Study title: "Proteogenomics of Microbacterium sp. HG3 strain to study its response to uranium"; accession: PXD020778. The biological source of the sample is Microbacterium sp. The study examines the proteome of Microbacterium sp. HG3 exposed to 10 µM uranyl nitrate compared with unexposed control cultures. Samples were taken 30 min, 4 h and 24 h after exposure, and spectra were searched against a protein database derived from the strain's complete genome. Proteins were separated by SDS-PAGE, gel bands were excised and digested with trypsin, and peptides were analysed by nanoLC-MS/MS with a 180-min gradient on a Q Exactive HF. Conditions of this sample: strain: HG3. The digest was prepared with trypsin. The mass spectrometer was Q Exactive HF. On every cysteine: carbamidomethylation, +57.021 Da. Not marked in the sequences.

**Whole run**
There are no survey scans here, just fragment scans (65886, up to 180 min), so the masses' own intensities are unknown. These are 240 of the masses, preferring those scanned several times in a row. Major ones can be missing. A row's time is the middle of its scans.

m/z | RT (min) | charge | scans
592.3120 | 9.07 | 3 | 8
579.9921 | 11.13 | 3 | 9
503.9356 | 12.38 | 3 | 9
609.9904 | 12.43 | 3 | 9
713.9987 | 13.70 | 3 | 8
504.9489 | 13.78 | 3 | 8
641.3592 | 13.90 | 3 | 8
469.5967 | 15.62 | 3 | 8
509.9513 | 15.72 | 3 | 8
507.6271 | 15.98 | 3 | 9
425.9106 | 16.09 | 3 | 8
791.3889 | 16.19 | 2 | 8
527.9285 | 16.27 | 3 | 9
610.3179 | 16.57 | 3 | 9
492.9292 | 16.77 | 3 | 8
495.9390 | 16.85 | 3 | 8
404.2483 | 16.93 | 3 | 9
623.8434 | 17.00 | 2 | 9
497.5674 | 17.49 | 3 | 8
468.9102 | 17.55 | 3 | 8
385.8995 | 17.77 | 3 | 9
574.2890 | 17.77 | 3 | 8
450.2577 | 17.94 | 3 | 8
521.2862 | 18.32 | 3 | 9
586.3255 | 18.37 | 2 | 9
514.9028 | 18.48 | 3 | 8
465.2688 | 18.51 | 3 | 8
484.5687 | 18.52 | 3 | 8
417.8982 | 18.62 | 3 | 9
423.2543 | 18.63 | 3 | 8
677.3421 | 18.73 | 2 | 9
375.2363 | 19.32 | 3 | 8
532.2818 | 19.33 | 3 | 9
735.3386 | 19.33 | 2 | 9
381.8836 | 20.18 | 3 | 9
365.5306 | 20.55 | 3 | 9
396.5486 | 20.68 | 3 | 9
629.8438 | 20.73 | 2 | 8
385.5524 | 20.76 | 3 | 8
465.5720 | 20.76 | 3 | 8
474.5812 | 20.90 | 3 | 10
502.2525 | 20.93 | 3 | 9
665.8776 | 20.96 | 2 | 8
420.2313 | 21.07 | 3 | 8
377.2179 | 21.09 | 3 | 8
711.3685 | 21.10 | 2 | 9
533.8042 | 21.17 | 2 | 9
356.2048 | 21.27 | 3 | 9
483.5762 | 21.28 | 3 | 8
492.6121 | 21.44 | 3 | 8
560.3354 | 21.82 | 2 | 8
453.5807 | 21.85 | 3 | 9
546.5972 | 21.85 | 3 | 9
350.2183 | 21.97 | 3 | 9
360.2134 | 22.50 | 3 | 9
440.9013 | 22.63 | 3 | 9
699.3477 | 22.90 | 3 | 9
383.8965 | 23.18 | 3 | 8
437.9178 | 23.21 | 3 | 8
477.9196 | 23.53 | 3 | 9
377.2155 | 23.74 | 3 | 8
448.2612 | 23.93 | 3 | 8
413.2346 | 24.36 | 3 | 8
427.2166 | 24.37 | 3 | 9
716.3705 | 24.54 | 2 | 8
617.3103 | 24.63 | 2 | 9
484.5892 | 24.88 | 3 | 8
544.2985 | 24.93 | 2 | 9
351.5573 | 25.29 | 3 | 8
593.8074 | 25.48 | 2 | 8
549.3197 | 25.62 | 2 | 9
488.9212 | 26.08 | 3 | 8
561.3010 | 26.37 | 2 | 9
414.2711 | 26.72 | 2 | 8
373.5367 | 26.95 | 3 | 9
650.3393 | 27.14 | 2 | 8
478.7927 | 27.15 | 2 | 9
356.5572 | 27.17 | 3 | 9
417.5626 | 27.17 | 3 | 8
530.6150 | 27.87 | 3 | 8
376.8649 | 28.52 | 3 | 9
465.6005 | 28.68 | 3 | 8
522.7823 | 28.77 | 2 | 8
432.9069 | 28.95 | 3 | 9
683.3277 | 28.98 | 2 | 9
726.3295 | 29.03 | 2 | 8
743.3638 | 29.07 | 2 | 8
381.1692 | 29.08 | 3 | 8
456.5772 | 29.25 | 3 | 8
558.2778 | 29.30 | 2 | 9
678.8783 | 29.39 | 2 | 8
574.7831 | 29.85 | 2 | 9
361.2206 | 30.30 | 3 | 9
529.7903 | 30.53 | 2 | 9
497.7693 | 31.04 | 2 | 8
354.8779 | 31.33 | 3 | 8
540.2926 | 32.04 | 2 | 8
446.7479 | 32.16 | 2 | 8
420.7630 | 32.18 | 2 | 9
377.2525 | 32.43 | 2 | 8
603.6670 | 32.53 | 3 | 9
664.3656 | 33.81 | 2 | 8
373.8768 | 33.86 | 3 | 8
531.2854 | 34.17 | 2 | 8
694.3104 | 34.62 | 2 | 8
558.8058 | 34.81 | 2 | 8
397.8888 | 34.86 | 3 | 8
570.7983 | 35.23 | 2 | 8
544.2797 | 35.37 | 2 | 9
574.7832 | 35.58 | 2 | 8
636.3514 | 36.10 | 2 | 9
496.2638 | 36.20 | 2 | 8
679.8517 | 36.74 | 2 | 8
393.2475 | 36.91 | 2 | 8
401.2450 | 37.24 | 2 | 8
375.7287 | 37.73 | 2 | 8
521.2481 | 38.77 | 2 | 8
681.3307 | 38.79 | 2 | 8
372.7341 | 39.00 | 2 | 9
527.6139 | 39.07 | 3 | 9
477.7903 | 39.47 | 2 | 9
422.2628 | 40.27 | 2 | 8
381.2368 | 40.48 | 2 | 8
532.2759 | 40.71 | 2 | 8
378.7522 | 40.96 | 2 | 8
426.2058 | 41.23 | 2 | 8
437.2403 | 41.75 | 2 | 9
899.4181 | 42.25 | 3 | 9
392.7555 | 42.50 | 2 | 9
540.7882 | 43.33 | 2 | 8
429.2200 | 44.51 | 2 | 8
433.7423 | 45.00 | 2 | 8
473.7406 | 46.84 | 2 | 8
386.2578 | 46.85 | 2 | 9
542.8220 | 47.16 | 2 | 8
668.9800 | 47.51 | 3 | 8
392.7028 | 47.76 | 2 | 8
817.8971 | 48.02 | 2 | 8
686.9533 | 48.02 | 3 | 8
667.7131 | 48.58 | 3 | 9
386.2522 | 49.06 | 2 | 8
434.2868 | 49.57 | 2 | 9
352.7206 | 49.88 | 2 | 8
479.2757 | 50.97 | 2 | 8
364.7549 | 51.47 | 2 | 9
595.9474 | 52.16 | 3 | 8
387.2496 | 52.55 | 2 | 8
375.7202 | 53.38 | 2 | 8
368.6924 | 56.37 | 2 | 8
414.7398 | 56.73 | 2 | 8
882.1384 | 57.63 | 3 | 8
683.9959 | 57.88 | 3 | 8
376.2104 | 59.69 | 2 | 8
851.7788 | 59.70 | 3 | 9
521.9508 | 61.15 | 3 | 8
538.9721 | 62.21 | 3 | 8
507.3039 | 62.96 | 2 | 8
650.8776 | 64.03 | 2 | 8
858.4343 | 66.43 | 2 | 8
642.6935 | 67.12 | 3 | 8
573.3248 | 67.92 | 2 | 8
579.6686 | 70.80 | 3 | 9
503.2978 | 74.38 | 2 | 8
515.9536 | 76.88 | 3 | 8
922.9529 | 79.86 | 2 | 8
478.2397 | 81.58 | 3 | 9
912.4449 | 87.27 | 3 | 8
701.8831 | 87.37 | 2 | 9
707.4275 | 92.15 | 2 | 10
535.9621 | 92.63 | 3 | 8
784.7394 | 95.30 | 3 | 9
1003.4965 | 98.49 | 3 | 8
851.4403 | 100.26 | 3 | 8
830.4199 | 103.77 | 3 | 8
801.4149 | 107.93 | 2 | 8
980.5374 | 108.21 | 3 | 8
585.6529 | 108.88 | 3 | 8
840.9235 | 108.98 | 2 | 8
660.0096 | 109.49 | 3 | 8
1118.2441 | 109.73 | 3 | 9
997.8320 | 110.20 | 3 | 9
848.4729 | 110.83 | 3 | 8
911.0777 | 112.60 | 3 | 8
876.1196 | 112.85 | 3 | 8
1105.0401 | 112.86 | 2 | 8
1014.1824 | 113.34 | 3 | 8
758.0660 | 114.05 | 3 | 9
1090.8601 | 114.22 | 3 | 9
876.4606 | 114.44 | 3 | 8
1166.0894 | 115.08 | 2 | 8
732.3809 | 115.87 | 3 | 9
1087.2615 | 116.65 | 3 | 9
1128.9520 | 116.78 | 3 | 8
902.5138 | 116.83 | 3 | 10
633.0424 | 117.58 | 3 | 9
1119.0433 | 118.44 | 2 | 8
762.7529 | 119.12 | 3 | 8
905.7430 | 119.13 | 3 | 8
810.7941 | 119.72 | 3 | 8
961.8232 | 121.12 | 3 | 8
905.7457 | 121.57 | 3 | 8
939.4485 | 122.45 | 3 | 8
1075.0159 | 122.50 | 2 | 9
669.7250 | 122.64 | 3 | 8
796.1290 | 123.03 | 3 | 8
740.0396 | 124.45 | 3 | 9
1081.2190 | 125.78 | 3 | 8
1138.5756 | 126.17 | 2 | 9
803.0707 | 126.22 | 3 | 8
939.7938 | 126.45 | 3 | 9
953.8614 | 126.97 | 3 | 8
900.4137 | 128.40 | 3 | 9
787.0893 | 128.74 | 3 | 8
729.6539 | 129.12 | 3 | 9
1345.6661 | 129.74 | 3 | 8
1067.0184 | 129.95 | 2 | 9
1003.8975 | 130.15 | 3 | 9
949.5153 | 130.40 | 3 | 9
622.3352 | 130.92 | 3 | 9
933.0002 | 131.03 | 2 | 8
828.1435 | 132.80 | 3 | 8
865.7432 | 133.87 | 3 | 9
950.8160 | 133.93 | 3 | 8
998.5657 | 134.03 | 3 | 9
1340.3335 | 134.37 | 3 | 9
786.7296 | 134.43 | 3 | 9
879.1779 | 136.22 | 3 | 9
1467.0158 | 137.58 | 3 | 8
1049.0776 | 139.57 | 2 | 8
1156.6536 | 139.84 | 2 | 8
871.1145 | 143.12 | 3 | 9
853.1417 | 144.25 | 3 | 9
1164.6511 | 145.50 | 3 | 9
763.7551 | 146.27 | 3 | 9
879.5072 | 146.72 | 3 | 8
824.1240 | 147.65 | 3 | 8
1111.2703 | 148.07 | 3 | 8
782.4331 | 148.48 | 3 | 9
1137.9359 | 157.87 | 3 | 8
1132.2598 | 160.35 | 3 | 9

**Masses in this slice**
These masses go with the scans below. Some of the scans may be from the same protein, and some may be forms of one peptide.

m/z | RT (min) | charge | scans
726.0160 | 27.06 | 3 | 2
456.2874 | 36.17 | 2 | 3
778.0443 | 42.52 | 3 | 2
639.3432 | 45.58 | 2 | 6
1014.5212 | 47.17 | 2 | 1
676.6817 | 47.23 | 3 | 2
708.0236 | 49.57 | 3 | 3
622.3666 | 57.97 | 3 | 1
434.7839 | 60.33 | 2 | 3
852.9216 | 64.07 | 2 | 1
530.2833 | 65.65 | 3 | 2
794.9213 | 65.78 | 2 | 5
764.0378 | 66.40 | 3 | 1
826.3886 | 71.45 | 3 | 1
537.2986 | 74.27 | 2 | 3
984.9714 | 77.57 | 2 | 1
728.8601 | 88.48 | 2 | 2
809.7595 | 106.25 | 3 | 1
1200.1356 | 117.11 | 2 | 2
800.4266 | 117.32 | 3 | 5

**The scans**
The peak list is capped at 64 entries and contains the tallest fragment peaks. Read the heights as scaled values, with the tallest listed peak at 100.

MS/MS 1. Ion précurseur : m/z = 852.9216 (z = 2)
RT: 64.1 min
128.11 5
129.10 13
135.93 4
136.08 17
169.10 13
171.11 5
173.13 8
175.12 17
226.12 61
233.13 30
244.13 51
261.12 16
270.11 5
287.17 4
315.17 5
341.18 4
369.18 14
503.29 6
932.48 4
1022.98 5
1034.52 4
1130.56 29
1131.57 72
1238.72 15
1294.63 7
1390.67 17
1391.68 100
Call: GSVAPYPTNWELSAGR - 0.90
Ion assignments:
136.08 → immonium Y
175.12 → y1
226.12 → b3-H2O
244.13 → b3
287.17 → a4
315.17 → b4
503.29 → y5
1130.56 → y10
1390.67 → y12

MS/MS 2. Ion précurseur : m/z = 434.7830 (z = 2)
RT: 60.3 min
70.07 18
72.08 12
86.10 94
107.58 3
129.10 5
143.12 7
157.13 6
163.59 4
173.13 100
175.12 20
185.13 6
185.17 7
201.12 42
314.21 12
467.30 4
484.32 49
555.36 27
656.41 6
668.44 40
Call: SLLAPLVR - 0.98
Ion assignments:
70.07 → immonium P
72.08 → immonium V
86.10 → immonium L/I
157.13 → internal-LA-CO
173.13 → a2
175.12 → y1
185.13 → internal-LA
201.12 → b2
314.21 → b3
467.30 → y4-NH3
484.32 → y4
555.36 → y5
668.44 → y6

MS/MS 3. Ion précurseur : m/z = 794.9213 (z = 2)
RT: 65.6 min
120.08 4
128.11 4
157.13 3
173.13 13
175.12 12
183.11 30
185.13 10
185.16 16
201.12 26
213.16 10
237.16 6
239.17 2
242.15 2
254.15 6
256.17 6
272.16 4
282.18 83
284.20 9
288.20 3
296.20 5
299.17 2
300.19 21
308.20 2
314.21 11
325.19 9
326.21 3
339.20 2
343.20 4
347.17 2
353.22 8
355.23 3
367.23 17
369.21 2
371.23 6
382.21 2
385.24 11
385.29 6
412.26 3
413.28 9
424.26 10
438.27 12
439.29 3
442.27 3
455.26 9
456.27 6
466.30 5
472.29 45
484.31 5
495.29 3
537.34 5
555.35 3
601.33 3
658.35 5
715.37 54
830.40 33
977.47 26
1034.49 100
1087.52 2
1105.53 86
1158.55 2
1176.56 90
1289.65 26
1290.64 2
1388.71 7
Call: VTVIAAGFDGGEPSLR - 0.99
Ion assignments:
120.08 → immonium F
157.13 → internal-IA-CO
173.13 → a2
175.12 → y1
183.11 → b2-H2O
185.13 → internal-IA
185.16 → internal-VI-CO
201.12 → b2
213.16 → internal-VI
256.17 → internal-IAA
282.18 → b3-H2O
284.20 → internal-VIA
288.20 → y2
296.20 → internal-TVI-H2O
300.19 → b3
314.21 → internal-TVI
347.17 → internal-AAGF
355.23 → internal-VIAA
413.28 → b4
455.26 → y4-NH3
466.30 → b5-H2O
472.29 → y4
484.31 → b5
537.34 → b6-H2O
555.35 → b6
601.33 → y5
658.35 → y6
715.37 → y7
830.40 → y8
977.47 → y9
1034.49 → y10
1087.52 → y11-H2O
1105.53 → y11
1158.55 → y12-H2O
1176.56 → y12
1289.65 → y13
1388.71 → y14

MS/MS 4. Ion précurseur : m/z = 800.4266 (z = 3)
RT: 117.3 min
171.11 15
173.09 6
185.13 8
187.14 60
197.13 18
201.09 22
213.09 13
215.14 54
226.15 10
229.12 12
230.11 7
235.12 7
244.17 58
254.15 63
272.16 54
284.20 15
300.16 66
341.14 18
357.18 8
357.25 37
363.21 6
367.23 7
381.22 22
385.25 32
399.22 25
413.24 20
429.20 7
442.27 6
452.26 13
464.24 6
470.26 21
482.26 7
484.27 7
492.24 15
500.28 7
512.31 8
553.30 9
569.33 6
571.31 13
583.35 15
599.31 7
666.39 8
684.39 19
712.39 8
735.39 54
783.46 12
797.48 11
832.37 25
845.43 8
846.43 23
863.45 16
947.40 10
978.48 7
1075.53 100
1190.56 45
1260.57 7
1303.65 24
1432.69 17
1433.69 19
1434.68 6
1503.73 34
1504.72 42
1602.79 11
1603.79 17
Call: ITGILDALVAEIDPDQPWAHPK - 0.99
Ion assignments:
171.11 → internal-GI
173.09 → internal-AE-CO
185.13 → internal-AL
187.14 → a2
197.13 → b2-H2O
201.09 → internal-AE
213.09 → internal-DP
215.14 → b2
226.15 → y2-H2O
229.12 → internal-LD
235.12 → internal-HP
244.17 → y2
254.15 → b3-H2O
272.16 → b3
284.20 → internal-GIL
300.16 → internal-LDA
341.14 → internal-PDQ
357.25 → a4
363.21 → y3-H2O
367.23 → b4-H2O
381.22 → y3
385.25 → b4
399.22 → internal-GILD
413.24 → internal-ILDA
429.20 → internal-AEID
452.26 → y4
492.24 → internal-PWAH
666.39 → b7-H2O
684.39 → b7
735.39 → y6
797.48 → b8
846.43 → y7-NH3
863.45 → y7
978.48 → y8
1075.53 → y9
1190.56 → y10
1303.65 → y11
1432.69 → y12
1433.69 → y12 isotope
1503.73 → y13
1504.72 → y13 isotope
1602.79 → y14
1603.79 → y14 isotope

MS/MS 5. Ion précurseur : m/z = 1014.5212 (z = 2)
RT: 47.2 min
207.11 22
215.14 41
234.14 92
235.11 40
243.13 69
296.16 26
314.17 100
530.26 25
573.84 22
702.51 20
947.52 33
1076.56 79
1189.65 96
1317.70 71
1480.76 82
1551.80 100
Call: ELAYAYQLEEQKQSLSK - 0.99
Ion assignments:
207.11 → internal-AY-CO
215.14 → a2
234.14 → y2
235.11 → internal-AY
243.13 → b2
296.16 → b3-H2O
314.17 → b3
530.26 → b5-H2O
947.52 → y8
1076.56 → y9
1189.65 → y10
1317.70 → y11
1480.76 → y12
1551.80 → y13

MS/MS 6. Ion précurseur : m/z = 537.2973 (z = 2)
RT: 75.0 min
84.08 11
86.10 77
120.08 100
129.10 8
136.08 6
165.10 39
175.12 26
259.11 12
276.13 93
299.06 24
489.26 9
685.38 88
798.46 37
Call: FQLPVAGWR - 0.99
Ion assignments:
86.10 → immonium L/I
120.08 → immonium F
175.12 → y1
259.11 → b2-NH3
276.13 → b2
489.26 → y4
685.38 → y6
798.46 → y7

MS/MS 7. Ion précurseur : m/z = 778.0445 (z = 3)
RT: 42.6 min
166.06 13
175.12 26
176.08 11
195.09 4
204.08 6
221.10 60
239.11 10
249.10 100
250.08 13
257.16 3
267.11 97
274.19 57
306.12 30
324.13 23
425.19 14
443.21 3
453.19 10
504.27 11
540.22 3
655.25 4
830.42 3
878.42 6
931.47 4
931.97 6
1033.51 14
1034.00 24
Call: EHGFSDAQLAELRGTSETEVR - 0.90
Ion assignments:
175.12 → y1
195.09 → internal-HG
239.11 → a2
249.10 → b2-H2O
257.16 → y2-NH3
267.11 → b2
274.19 → y2
306.12 → b3-H2O
324.13 → b3
453.19 → b4-H2O
504.27 → y4
540.22 → b5-H2O
655.25 → b6-H2O
830.42 → y15++
878.42 → y8
931.47 → y17++
931.97 → y17++ isotope
1033.51 → y19++
1034.00 → y19++ isotope

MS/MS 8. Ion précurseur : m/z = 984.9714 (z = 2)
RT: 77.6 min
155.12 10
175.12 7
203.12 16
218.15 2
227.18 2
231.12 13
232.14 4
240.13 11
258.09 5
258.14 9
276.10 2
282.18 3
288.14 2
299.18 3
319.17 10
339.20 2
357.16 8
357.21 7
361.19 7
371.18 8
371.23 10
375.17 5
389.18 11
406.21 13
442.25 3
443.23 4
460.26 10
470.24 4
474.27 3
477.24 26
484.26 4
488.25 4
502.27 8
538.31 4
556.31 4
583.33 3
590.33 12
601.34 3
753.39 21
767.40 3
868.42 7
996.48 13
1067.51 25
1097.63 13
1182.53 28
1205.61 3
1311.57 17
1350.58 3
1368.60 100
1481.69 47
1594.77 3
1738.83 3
Call: VMGSLLGEDAQDYIASSGR - 0.99
Ion assignments:
175.12 → y1
203.12 → a2
227.18 → internal-LL
231.12 → b2
232.14 → y2
240.13 → internal-GSL-H2O
258.09 → internal-MGS-H2O
258.14 → internal-GSL
276.10 → internal-MGS
288.14 → b3
319.17 → y3
357.16 → b4-H2O
371.23 → internal-GSLL
375.17 → b4
389.18 → y4-NH3
406.21 → y4
460.26 → a5
470.24 → b5-H2O
477.24 → y5
488.25 → b5
583.33 → b6-H2O
590.33 → y6
601.34 → b6
753.39 → y7
868.42 → y8
996.48 → y9
1067.51 → y10
1182.53 → y11
1311.57 → y12
1350.58 → y13-H2O
1368.60 → y13
1481.69 → y14
1594.77 → y15
1738.83 → y17

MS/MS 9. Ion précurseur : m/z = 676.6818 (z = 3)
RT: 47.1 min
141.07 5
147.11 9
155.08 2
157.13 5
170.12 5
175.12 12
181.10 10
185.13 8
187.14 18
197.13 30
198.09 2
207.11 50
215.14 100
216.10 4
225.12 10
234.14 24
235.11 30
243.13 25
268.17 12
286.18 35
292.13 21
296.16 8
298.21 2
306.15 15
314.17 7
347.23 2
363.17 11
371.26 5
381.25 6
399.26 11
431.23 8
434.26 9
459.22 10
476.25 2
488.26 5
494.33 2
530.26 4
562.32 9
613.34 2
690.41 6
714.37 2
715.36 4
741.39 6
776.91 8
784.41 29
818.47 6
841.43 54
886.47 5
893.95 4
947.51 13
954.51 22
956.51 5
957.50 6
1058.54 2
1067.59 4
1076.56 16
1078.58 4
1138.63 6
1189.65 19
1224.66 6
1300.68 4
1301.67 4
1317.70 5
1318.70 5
The same neutral mass as scan 5, at another charge and at about the same time. Shared peaks include scan 5's b2, b3, y2, y8, y9, y10 and y11.
Call: ELAYAYQLEEQKQSLSK - 0.99
Ion assignments:
147.11 → y1
157.13 → internal-LA-CO
185.13 → internal-LA
198.09 → internal-QS-H2O
207.11 → internal-AY-CO
215.14 → a2
216.10 → internal-QS
225.12 → b2-H2O
234.14 → y2
235.11 → internal-AY
243.13 → b2
286.18 → a3
292.13 → internal-YQ
296.16 → b3-H2O
306.15 → internal-AYA
314.17 → b3
347.23 → y3
363.17 → internal-AYQ
434.26 → y4
459.22 → b4-H2O
476.25 → internal-AYQL
530.26 → b5-H2O
562.32 → y5
690.41 → y6
818.47 → y7
947.51 → y8
1058.54 → y9-H2O
1076.56 → y9
1189.65 → y10
1300.68 → y11-NH3
1317.70 → y11
1318.70 → y11 isotope

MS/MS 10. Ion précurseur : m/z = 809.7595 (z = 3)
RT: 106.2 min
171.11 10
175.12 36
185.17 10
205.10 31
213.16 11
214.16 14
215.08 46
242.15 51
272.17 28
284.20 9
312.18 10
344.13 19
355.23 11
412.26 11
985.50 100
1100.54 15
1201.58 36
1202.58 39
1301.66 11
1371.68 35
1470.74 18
Call: MTEAGIIQIVAVTDPMQLGFHR - 0.90
Ion assignments:
171.11 → internal-GI
175.12 → y1
185.17 → internal-IV-CO
205.10 → a2
213.16 → internal-IV
214.16 → internal-IQ-CO
215.08 → b2-H2O
242.15 → internal-IQ
284.20 → internal-GII
312.18 → y2
344.13 → b3-H2O
355.23 → internal-IIQ
412.26 → internal-GIIQ
985.50 → y8
1100.54 → y9
1201.58 → y10
1202.58 → y10 isotope
1371.68 → y12
1470.74 → y13

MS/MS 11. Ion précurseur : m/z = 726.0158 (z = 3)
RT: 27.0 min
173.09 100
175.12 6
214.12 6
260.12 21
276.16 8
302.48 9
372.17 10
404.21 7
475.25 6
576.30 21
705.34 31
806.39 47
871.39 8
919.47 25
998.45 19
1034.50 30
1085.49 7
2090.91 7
Call: TASPDDRTAQVDLTETAQEK - 0.99
Ion assignments:
173.09 → b2
260.12 → b3
276.16 → y2
372.17 → b7++
404.21 → y3
475.25 → y4
576.30 → y5
705.34 → y6
806.39 → y7
919.47 → y8
1034.50 → y9

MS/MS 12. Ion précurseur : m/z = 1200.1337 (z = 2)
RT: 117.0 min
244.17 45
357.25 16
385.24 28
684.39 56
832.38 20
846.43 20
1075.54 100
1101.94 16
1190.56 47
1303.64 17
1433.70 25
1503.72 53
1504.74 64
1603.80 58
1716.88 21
Same neutral mass as scan 4, in a different charge state and at about the same time. Shared peaks include that scan's b4, b7, y2, y9, y10, y11 and y13.
Call: ITGILDALVAEIDPDQPWAHPK - 0.90
Ion assignments:
244.17 → y2
357.25 → a4
385.24 → b4
684.39 → b7
846.43 → y7-NH3
1075.54 → y9
1190.56 → y10
1303.64 → y11
1503.72 → y13

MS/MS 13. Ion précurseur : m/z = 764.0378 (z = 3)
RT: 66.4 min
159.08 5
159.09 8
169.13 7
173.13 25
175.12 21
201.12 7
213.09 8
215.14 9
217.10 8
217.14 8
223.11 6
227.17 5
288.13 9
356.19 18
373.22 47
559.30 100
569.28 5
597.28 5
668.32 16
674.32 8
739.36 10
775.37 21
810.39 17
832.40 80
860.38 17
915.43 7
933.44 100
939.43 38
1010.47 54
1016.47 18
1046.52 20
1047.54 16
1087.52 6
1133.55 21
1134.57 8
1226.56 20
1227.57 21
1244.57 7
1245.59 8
Call: IMQSHAAAEAFSITGTDWPTR - 0.99
Ion assignments:
159.08 → internal-TG
159.09 → immonium W
173.13 → internal-SI-CO
175.12 → y1
201.12 → internal-SI
215.14 → internal-IT
217.14 → a2
356.19 → y3-NH3
373.22 → y3
559.30 → y4
597.28 → b5
668.32 → b6
674.32 → y5
739.36 → b7
775.37 → y6
810.39 → b8
832.40 → y7
915.43 → y8-H2O
933.44 → y8
939.43 → b9
1010.47 → b10
1046.52 → y9
1133.55 → y10
1226.56 → b12-H2O
1227.57 → b12-H2O isotope
1244.57 → b12

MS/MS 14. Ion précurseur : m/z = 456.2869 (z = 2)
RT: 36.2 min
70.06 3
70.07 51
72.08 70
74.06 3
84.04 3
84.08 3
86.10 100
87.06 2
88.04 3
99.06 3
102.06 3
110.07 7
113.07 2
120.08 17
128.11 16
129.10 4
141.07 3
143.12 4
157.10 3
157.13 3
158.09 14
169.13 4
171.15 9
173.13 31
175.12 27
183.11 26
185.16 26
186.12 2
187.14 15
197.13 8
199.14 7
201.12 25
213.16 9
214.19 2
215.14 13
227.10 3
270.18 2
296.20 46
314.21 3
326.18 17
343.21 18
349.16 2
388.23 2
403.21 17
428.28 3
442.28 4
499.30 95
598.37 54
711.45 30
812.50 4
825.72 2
Call: VTLVGVPAR - 0.99
Ion assignments:
70.07 → immonium P
72.08 → immonium V
74.06 → immonium T
86.10 → immonium L/I
129.10 → internal-VG-CO
157.10 → internal-VG
158.09 → y1-NH3
169.13 → internal-VP-CO
173.13 → a2
175.12 → y1
183.11 → b2-H2O
185.16 → internal-LV-CO
187.14 → internal-TL-CO
197.13 → internal-VP
201.12 → b2
213.16 → internal-LV
215.14 → internal-TL
270.18 → internal-LVG
296.20 → b3-H2O
314.21 → b3
326.18 → y3-NH3
343.21 → y3
442.28 → y4
499.30 → y5
598.37 → y6
711.45 → y7
812.50 → y8

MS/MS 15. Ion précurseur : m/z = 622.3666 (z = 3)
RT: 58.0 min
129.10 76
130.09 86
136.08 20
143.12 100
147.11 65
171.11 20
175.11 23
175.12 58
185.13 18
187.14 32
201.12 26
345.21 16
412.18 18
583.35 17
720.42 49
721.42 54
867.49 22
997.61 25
Call: unidentified

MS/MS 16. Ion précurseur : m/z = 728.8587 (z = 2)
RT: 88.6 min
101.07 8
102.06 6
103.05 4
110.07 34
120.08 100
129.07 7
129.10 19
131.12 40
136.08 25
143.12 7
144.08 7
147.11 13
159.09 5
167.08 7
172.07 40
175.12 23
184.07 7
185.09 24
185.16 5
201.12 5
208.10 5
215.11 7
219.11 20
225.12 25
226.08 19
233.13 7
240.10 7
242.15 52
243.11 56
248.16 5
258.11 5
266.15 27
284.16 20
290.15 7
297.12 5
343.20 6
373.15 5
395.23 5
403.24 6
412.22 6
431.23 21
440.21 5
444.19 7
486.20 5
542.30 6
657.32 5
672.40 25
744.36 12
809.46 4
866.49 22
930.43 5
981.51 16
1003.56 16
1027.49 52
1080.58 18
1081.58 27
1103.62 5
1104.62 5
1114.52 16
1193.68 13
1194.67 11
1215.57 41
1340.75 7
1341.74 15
Call: LQTSPWSDFFTK - 0.99
Ion assignments:
101.07 → immonium Q
120.08 → immonium F
129.10 → y1-H2O
147.11 → y1
159.09 → immonium W
225.12 → b2-NH3
242.15 → b2
248.16 → y2
343.20 → b3
395.23 → y3
412.22 → b4-H2O
486.20 → internal-PWSD
542.30 → y4
657.32 → y5
744.36 → y6
930.43 → y7
1027.49 → y8
1114.52 → y9
1215.57 → y10
Another precursor seems to contribute: NGAFAVPSVFIVDGHPLSSLR, charge 3, m/z 728.39; its peaks: b2 172.07, y1 175.12, b3 243.11, y6 672.40, y7 809.46, y8 866.49, y9 981.51, y10 1080.58

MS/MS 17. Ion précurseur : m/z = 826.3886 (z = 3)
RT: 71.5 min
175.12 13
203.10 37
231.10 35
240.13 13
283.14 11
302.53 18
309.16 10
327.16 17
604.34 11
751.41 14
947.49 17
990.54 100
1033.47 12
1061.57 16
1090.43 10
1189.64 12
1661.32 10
Call: MTEDQLDEQPTQAPAAFALTSGR - 0.90
Ion assignments:
175.12 → y1
203.10 → internal-TE-CO
231.10 → internal-TE
240.13 → internal-APA
309.16 → internal-QPT-H2O
327.16 → internal-QPT
604.34 → y6
751.41 → y7
990.54 → y10
1061.57 → y11
1090.43 → b9
1189.64 → y12

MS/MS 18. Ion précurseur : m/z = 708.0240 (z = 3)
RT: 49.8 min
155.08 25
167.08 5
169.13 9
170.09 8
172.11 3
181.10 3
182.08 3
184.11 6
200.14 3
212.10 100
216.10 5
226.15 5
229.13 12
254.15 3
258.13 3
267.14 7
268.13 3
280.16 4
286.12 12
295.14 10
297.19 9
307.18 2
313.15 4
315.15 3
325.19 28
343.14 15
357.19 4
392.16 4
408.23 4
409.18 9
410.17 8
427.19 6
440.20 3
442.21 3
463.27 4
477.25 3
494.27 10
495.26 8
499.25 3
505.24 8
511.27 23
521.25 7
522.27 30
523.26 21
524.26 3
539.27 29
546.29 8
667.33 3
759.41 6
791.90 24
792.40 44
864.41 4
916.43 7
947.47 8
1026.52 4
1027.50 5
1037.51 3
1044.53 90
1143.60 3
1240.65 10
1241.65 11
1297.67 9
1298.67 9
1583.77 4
Call: GGTPNIPGMGPVPGMGRPGASSK - 0.99
Ion assignments:
216.10 → b3
254.15 → internal-GPV
286.12 → internal-PGM
295.14 → b4-H2O
313.15 → b4
325.19 → internal-PNI
343.14 → internal-PGMG
409.18 → b5-H2O
410.17 → b5-NH3
427.19 → b5
440.20 → internal-PGMGP
499.25 → internal-PGMGR
522.27 → b6-H2O
539.27 → internal-PGMGPV
546.29 → y6
759.41 → y8
791.90 → y17++
792.40 → y17++ isotope
864.41 → b10-H2O
947.47 → y10
1026.52 → y11-H2O
1027.50 → y11-NH3
1044.53 → y11
1143.60 → y12
1240.65 → y13
1241.65 → y13 isotope
1297.67 → y14
1298.67 → y14 isotope

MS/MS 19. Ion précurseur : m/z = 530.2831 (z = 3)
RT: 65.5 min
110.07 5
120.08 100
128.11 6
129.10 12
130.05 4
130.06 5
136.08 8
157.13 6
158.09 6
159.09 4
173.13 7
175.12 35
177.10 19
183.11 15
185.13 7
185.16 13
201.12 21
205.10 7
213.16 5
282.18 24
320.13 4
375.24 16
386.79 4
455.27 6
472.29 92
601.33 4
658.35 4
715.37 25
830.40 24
Same neutral mass as scan 3, in a different charge state and at about the same time. The peaks in common include scan 3's b2, y1, y4, y5, y6, y7 and y8.
Call: VTVIAAGFDGGEPSLR - 0.99
Ion assignments:
120.08 → immonium F
157.13 → internal-IA-CO
158.09 → y1-NH3
173.13 → a2
175.12 → y1
177.10 → internal-GF-CO
183.11 → b2-H2O
185.13 → internal-IA
185.16 → internal-VI-CO
201.12 → b2
205.10 → internal-GF
213.16 → internal-VI
282.18 → b3-H2O
320.13 → internal-GFD
375.24 → y3
455.27 → y4-NH3
472.29 → y4
601.33 → y5
658.35 → y6
715.37 → y7
830.40 → y8

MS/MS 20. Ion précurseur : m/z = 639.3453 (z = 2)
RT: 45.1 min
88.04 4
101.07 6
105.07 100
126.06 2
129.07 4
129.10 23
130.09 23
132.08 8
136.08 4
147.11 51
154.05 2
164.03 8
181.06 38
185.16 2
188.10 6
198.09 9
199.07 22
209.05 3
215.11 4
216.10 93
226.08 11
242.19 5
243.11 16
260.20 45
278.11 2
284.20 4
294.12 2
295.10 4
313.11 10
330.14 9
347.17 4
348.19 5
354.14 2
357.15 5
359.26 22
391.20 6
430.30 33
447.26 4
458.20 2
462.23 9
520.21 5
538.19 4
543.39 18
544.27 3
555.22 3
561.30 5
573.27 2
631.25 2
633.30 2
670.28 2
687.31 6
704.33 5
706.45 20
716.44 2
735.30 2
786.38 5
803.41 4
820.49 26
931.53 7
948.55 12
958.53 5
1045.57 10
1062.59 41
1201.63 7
Call: SQNQNYLAVIK - 0.99
Ion assignments:
101.07 → immonium Q
129.10 → y1-H2O
130.09 → y1-NH3
136.08 → immonium Y
147.11 → y1
188.10 → a2
198.09 → b2-H2O
199.07 → b2-NH3
215.11 → internal-QN-CO
216.10 → b2
242.19 → y2-H2O
243.11 → internal-QN
260.20 → y2
278.11 → internal-NY
284.20 → internal-LAV
313.11 → b3-NH3
330.14 → b3
348.19 → internal-YLA
357.15 → internal-NQN
359.26 → y3
391.20 → internal-NYL
430.30 → y4
447.26 → internal-YLAV
458.20 → b4
462.23 → internal-NYLA
520.21 → internal-NQNY
543.39 → y5
555.22 → b5-NH3
706.45 → y6
735.30 → b6
820.49 → y7
931.53 → y8-NH3
948.55 → y8
1045.57 → y9-NH3
1062.59 → y9

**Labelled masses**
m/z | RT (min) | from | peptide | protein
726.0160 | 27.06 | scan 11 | TASPDDRTAQVDLTETAQEK | -
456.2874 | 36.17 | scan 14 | VTLVGVPAR | -
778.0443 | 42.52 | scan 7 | EHGFSDAQLAELRGTSETEVR | -
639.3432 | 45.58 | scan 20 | SQNQNYLAVIK | ftsZ
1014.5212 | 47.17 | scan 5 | ELAYAYQLEEQKQSLSK | -
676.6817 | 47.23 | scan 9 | ELAYAYQLEEQKQSLSK | -
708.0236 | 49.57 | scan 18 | GGTPNIPGMGPVPGMGRPGASSK | -
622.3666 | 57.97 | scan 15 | not assigned | -
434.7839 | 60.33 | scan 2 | SLLAPLVR | -
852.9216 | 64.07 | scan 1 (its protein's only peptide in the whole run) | GSVAPYPTNWELSAGR | Flagellar motor protein MotB (A0AAJ5VCX3) (rests on one peptide)
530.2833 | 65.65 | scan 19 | VTVIAAGFDGGEPSLR | ftsZ
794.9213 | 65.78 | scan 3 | VTVIAAGFDGGEPSLR | ftsZ
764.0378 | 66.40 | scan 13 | IMQSHAAAEAFSITGTDWPTR | -
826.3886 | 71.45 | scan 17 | MTEDQLDEQPTQAPAAFALTSGR | -
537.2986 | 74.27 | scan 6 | FQLPVAGWR | -
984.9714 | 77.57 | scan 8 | VMGSLLGEDAQDYIASSGR | Sugar ABC transporter substrate-binding protein (A0AAJ5V9Q9)
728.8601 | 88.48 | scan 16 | LQTSPWSDFFTK | Sugar ABC transporter substrate-binding protein (A0AAJ5V9Q9)
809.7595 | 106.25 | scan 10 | MTEAGIIQIVAVTDPMQLGFHR | Lrp/AsnC family transcriptional regulator (A0ACD4B518)
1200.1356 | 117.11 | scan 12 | ITGILDALVAEIDPDQPWAHPK | -
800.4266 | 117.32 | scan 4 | ITGILDALVAEIDPDQPWAHPK | -

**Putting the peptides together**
- Scans 3, 19 and 20: 2 peptides of Cell division protein FtsZ (ftsZ, A0ACD4BA80, Microbacterium maritypicum). These scans cover residues 2-12 and 305-320 of its 380 residues.
- Scans 8 and 16: 2 peptides of Sugar ABC transporter substrate-binding protein (PWF71_09375, A0AAJ5V9Q9, Microbacterium maritypicum). These scans cover residues 70-81 and 323-341 of its 419 residues.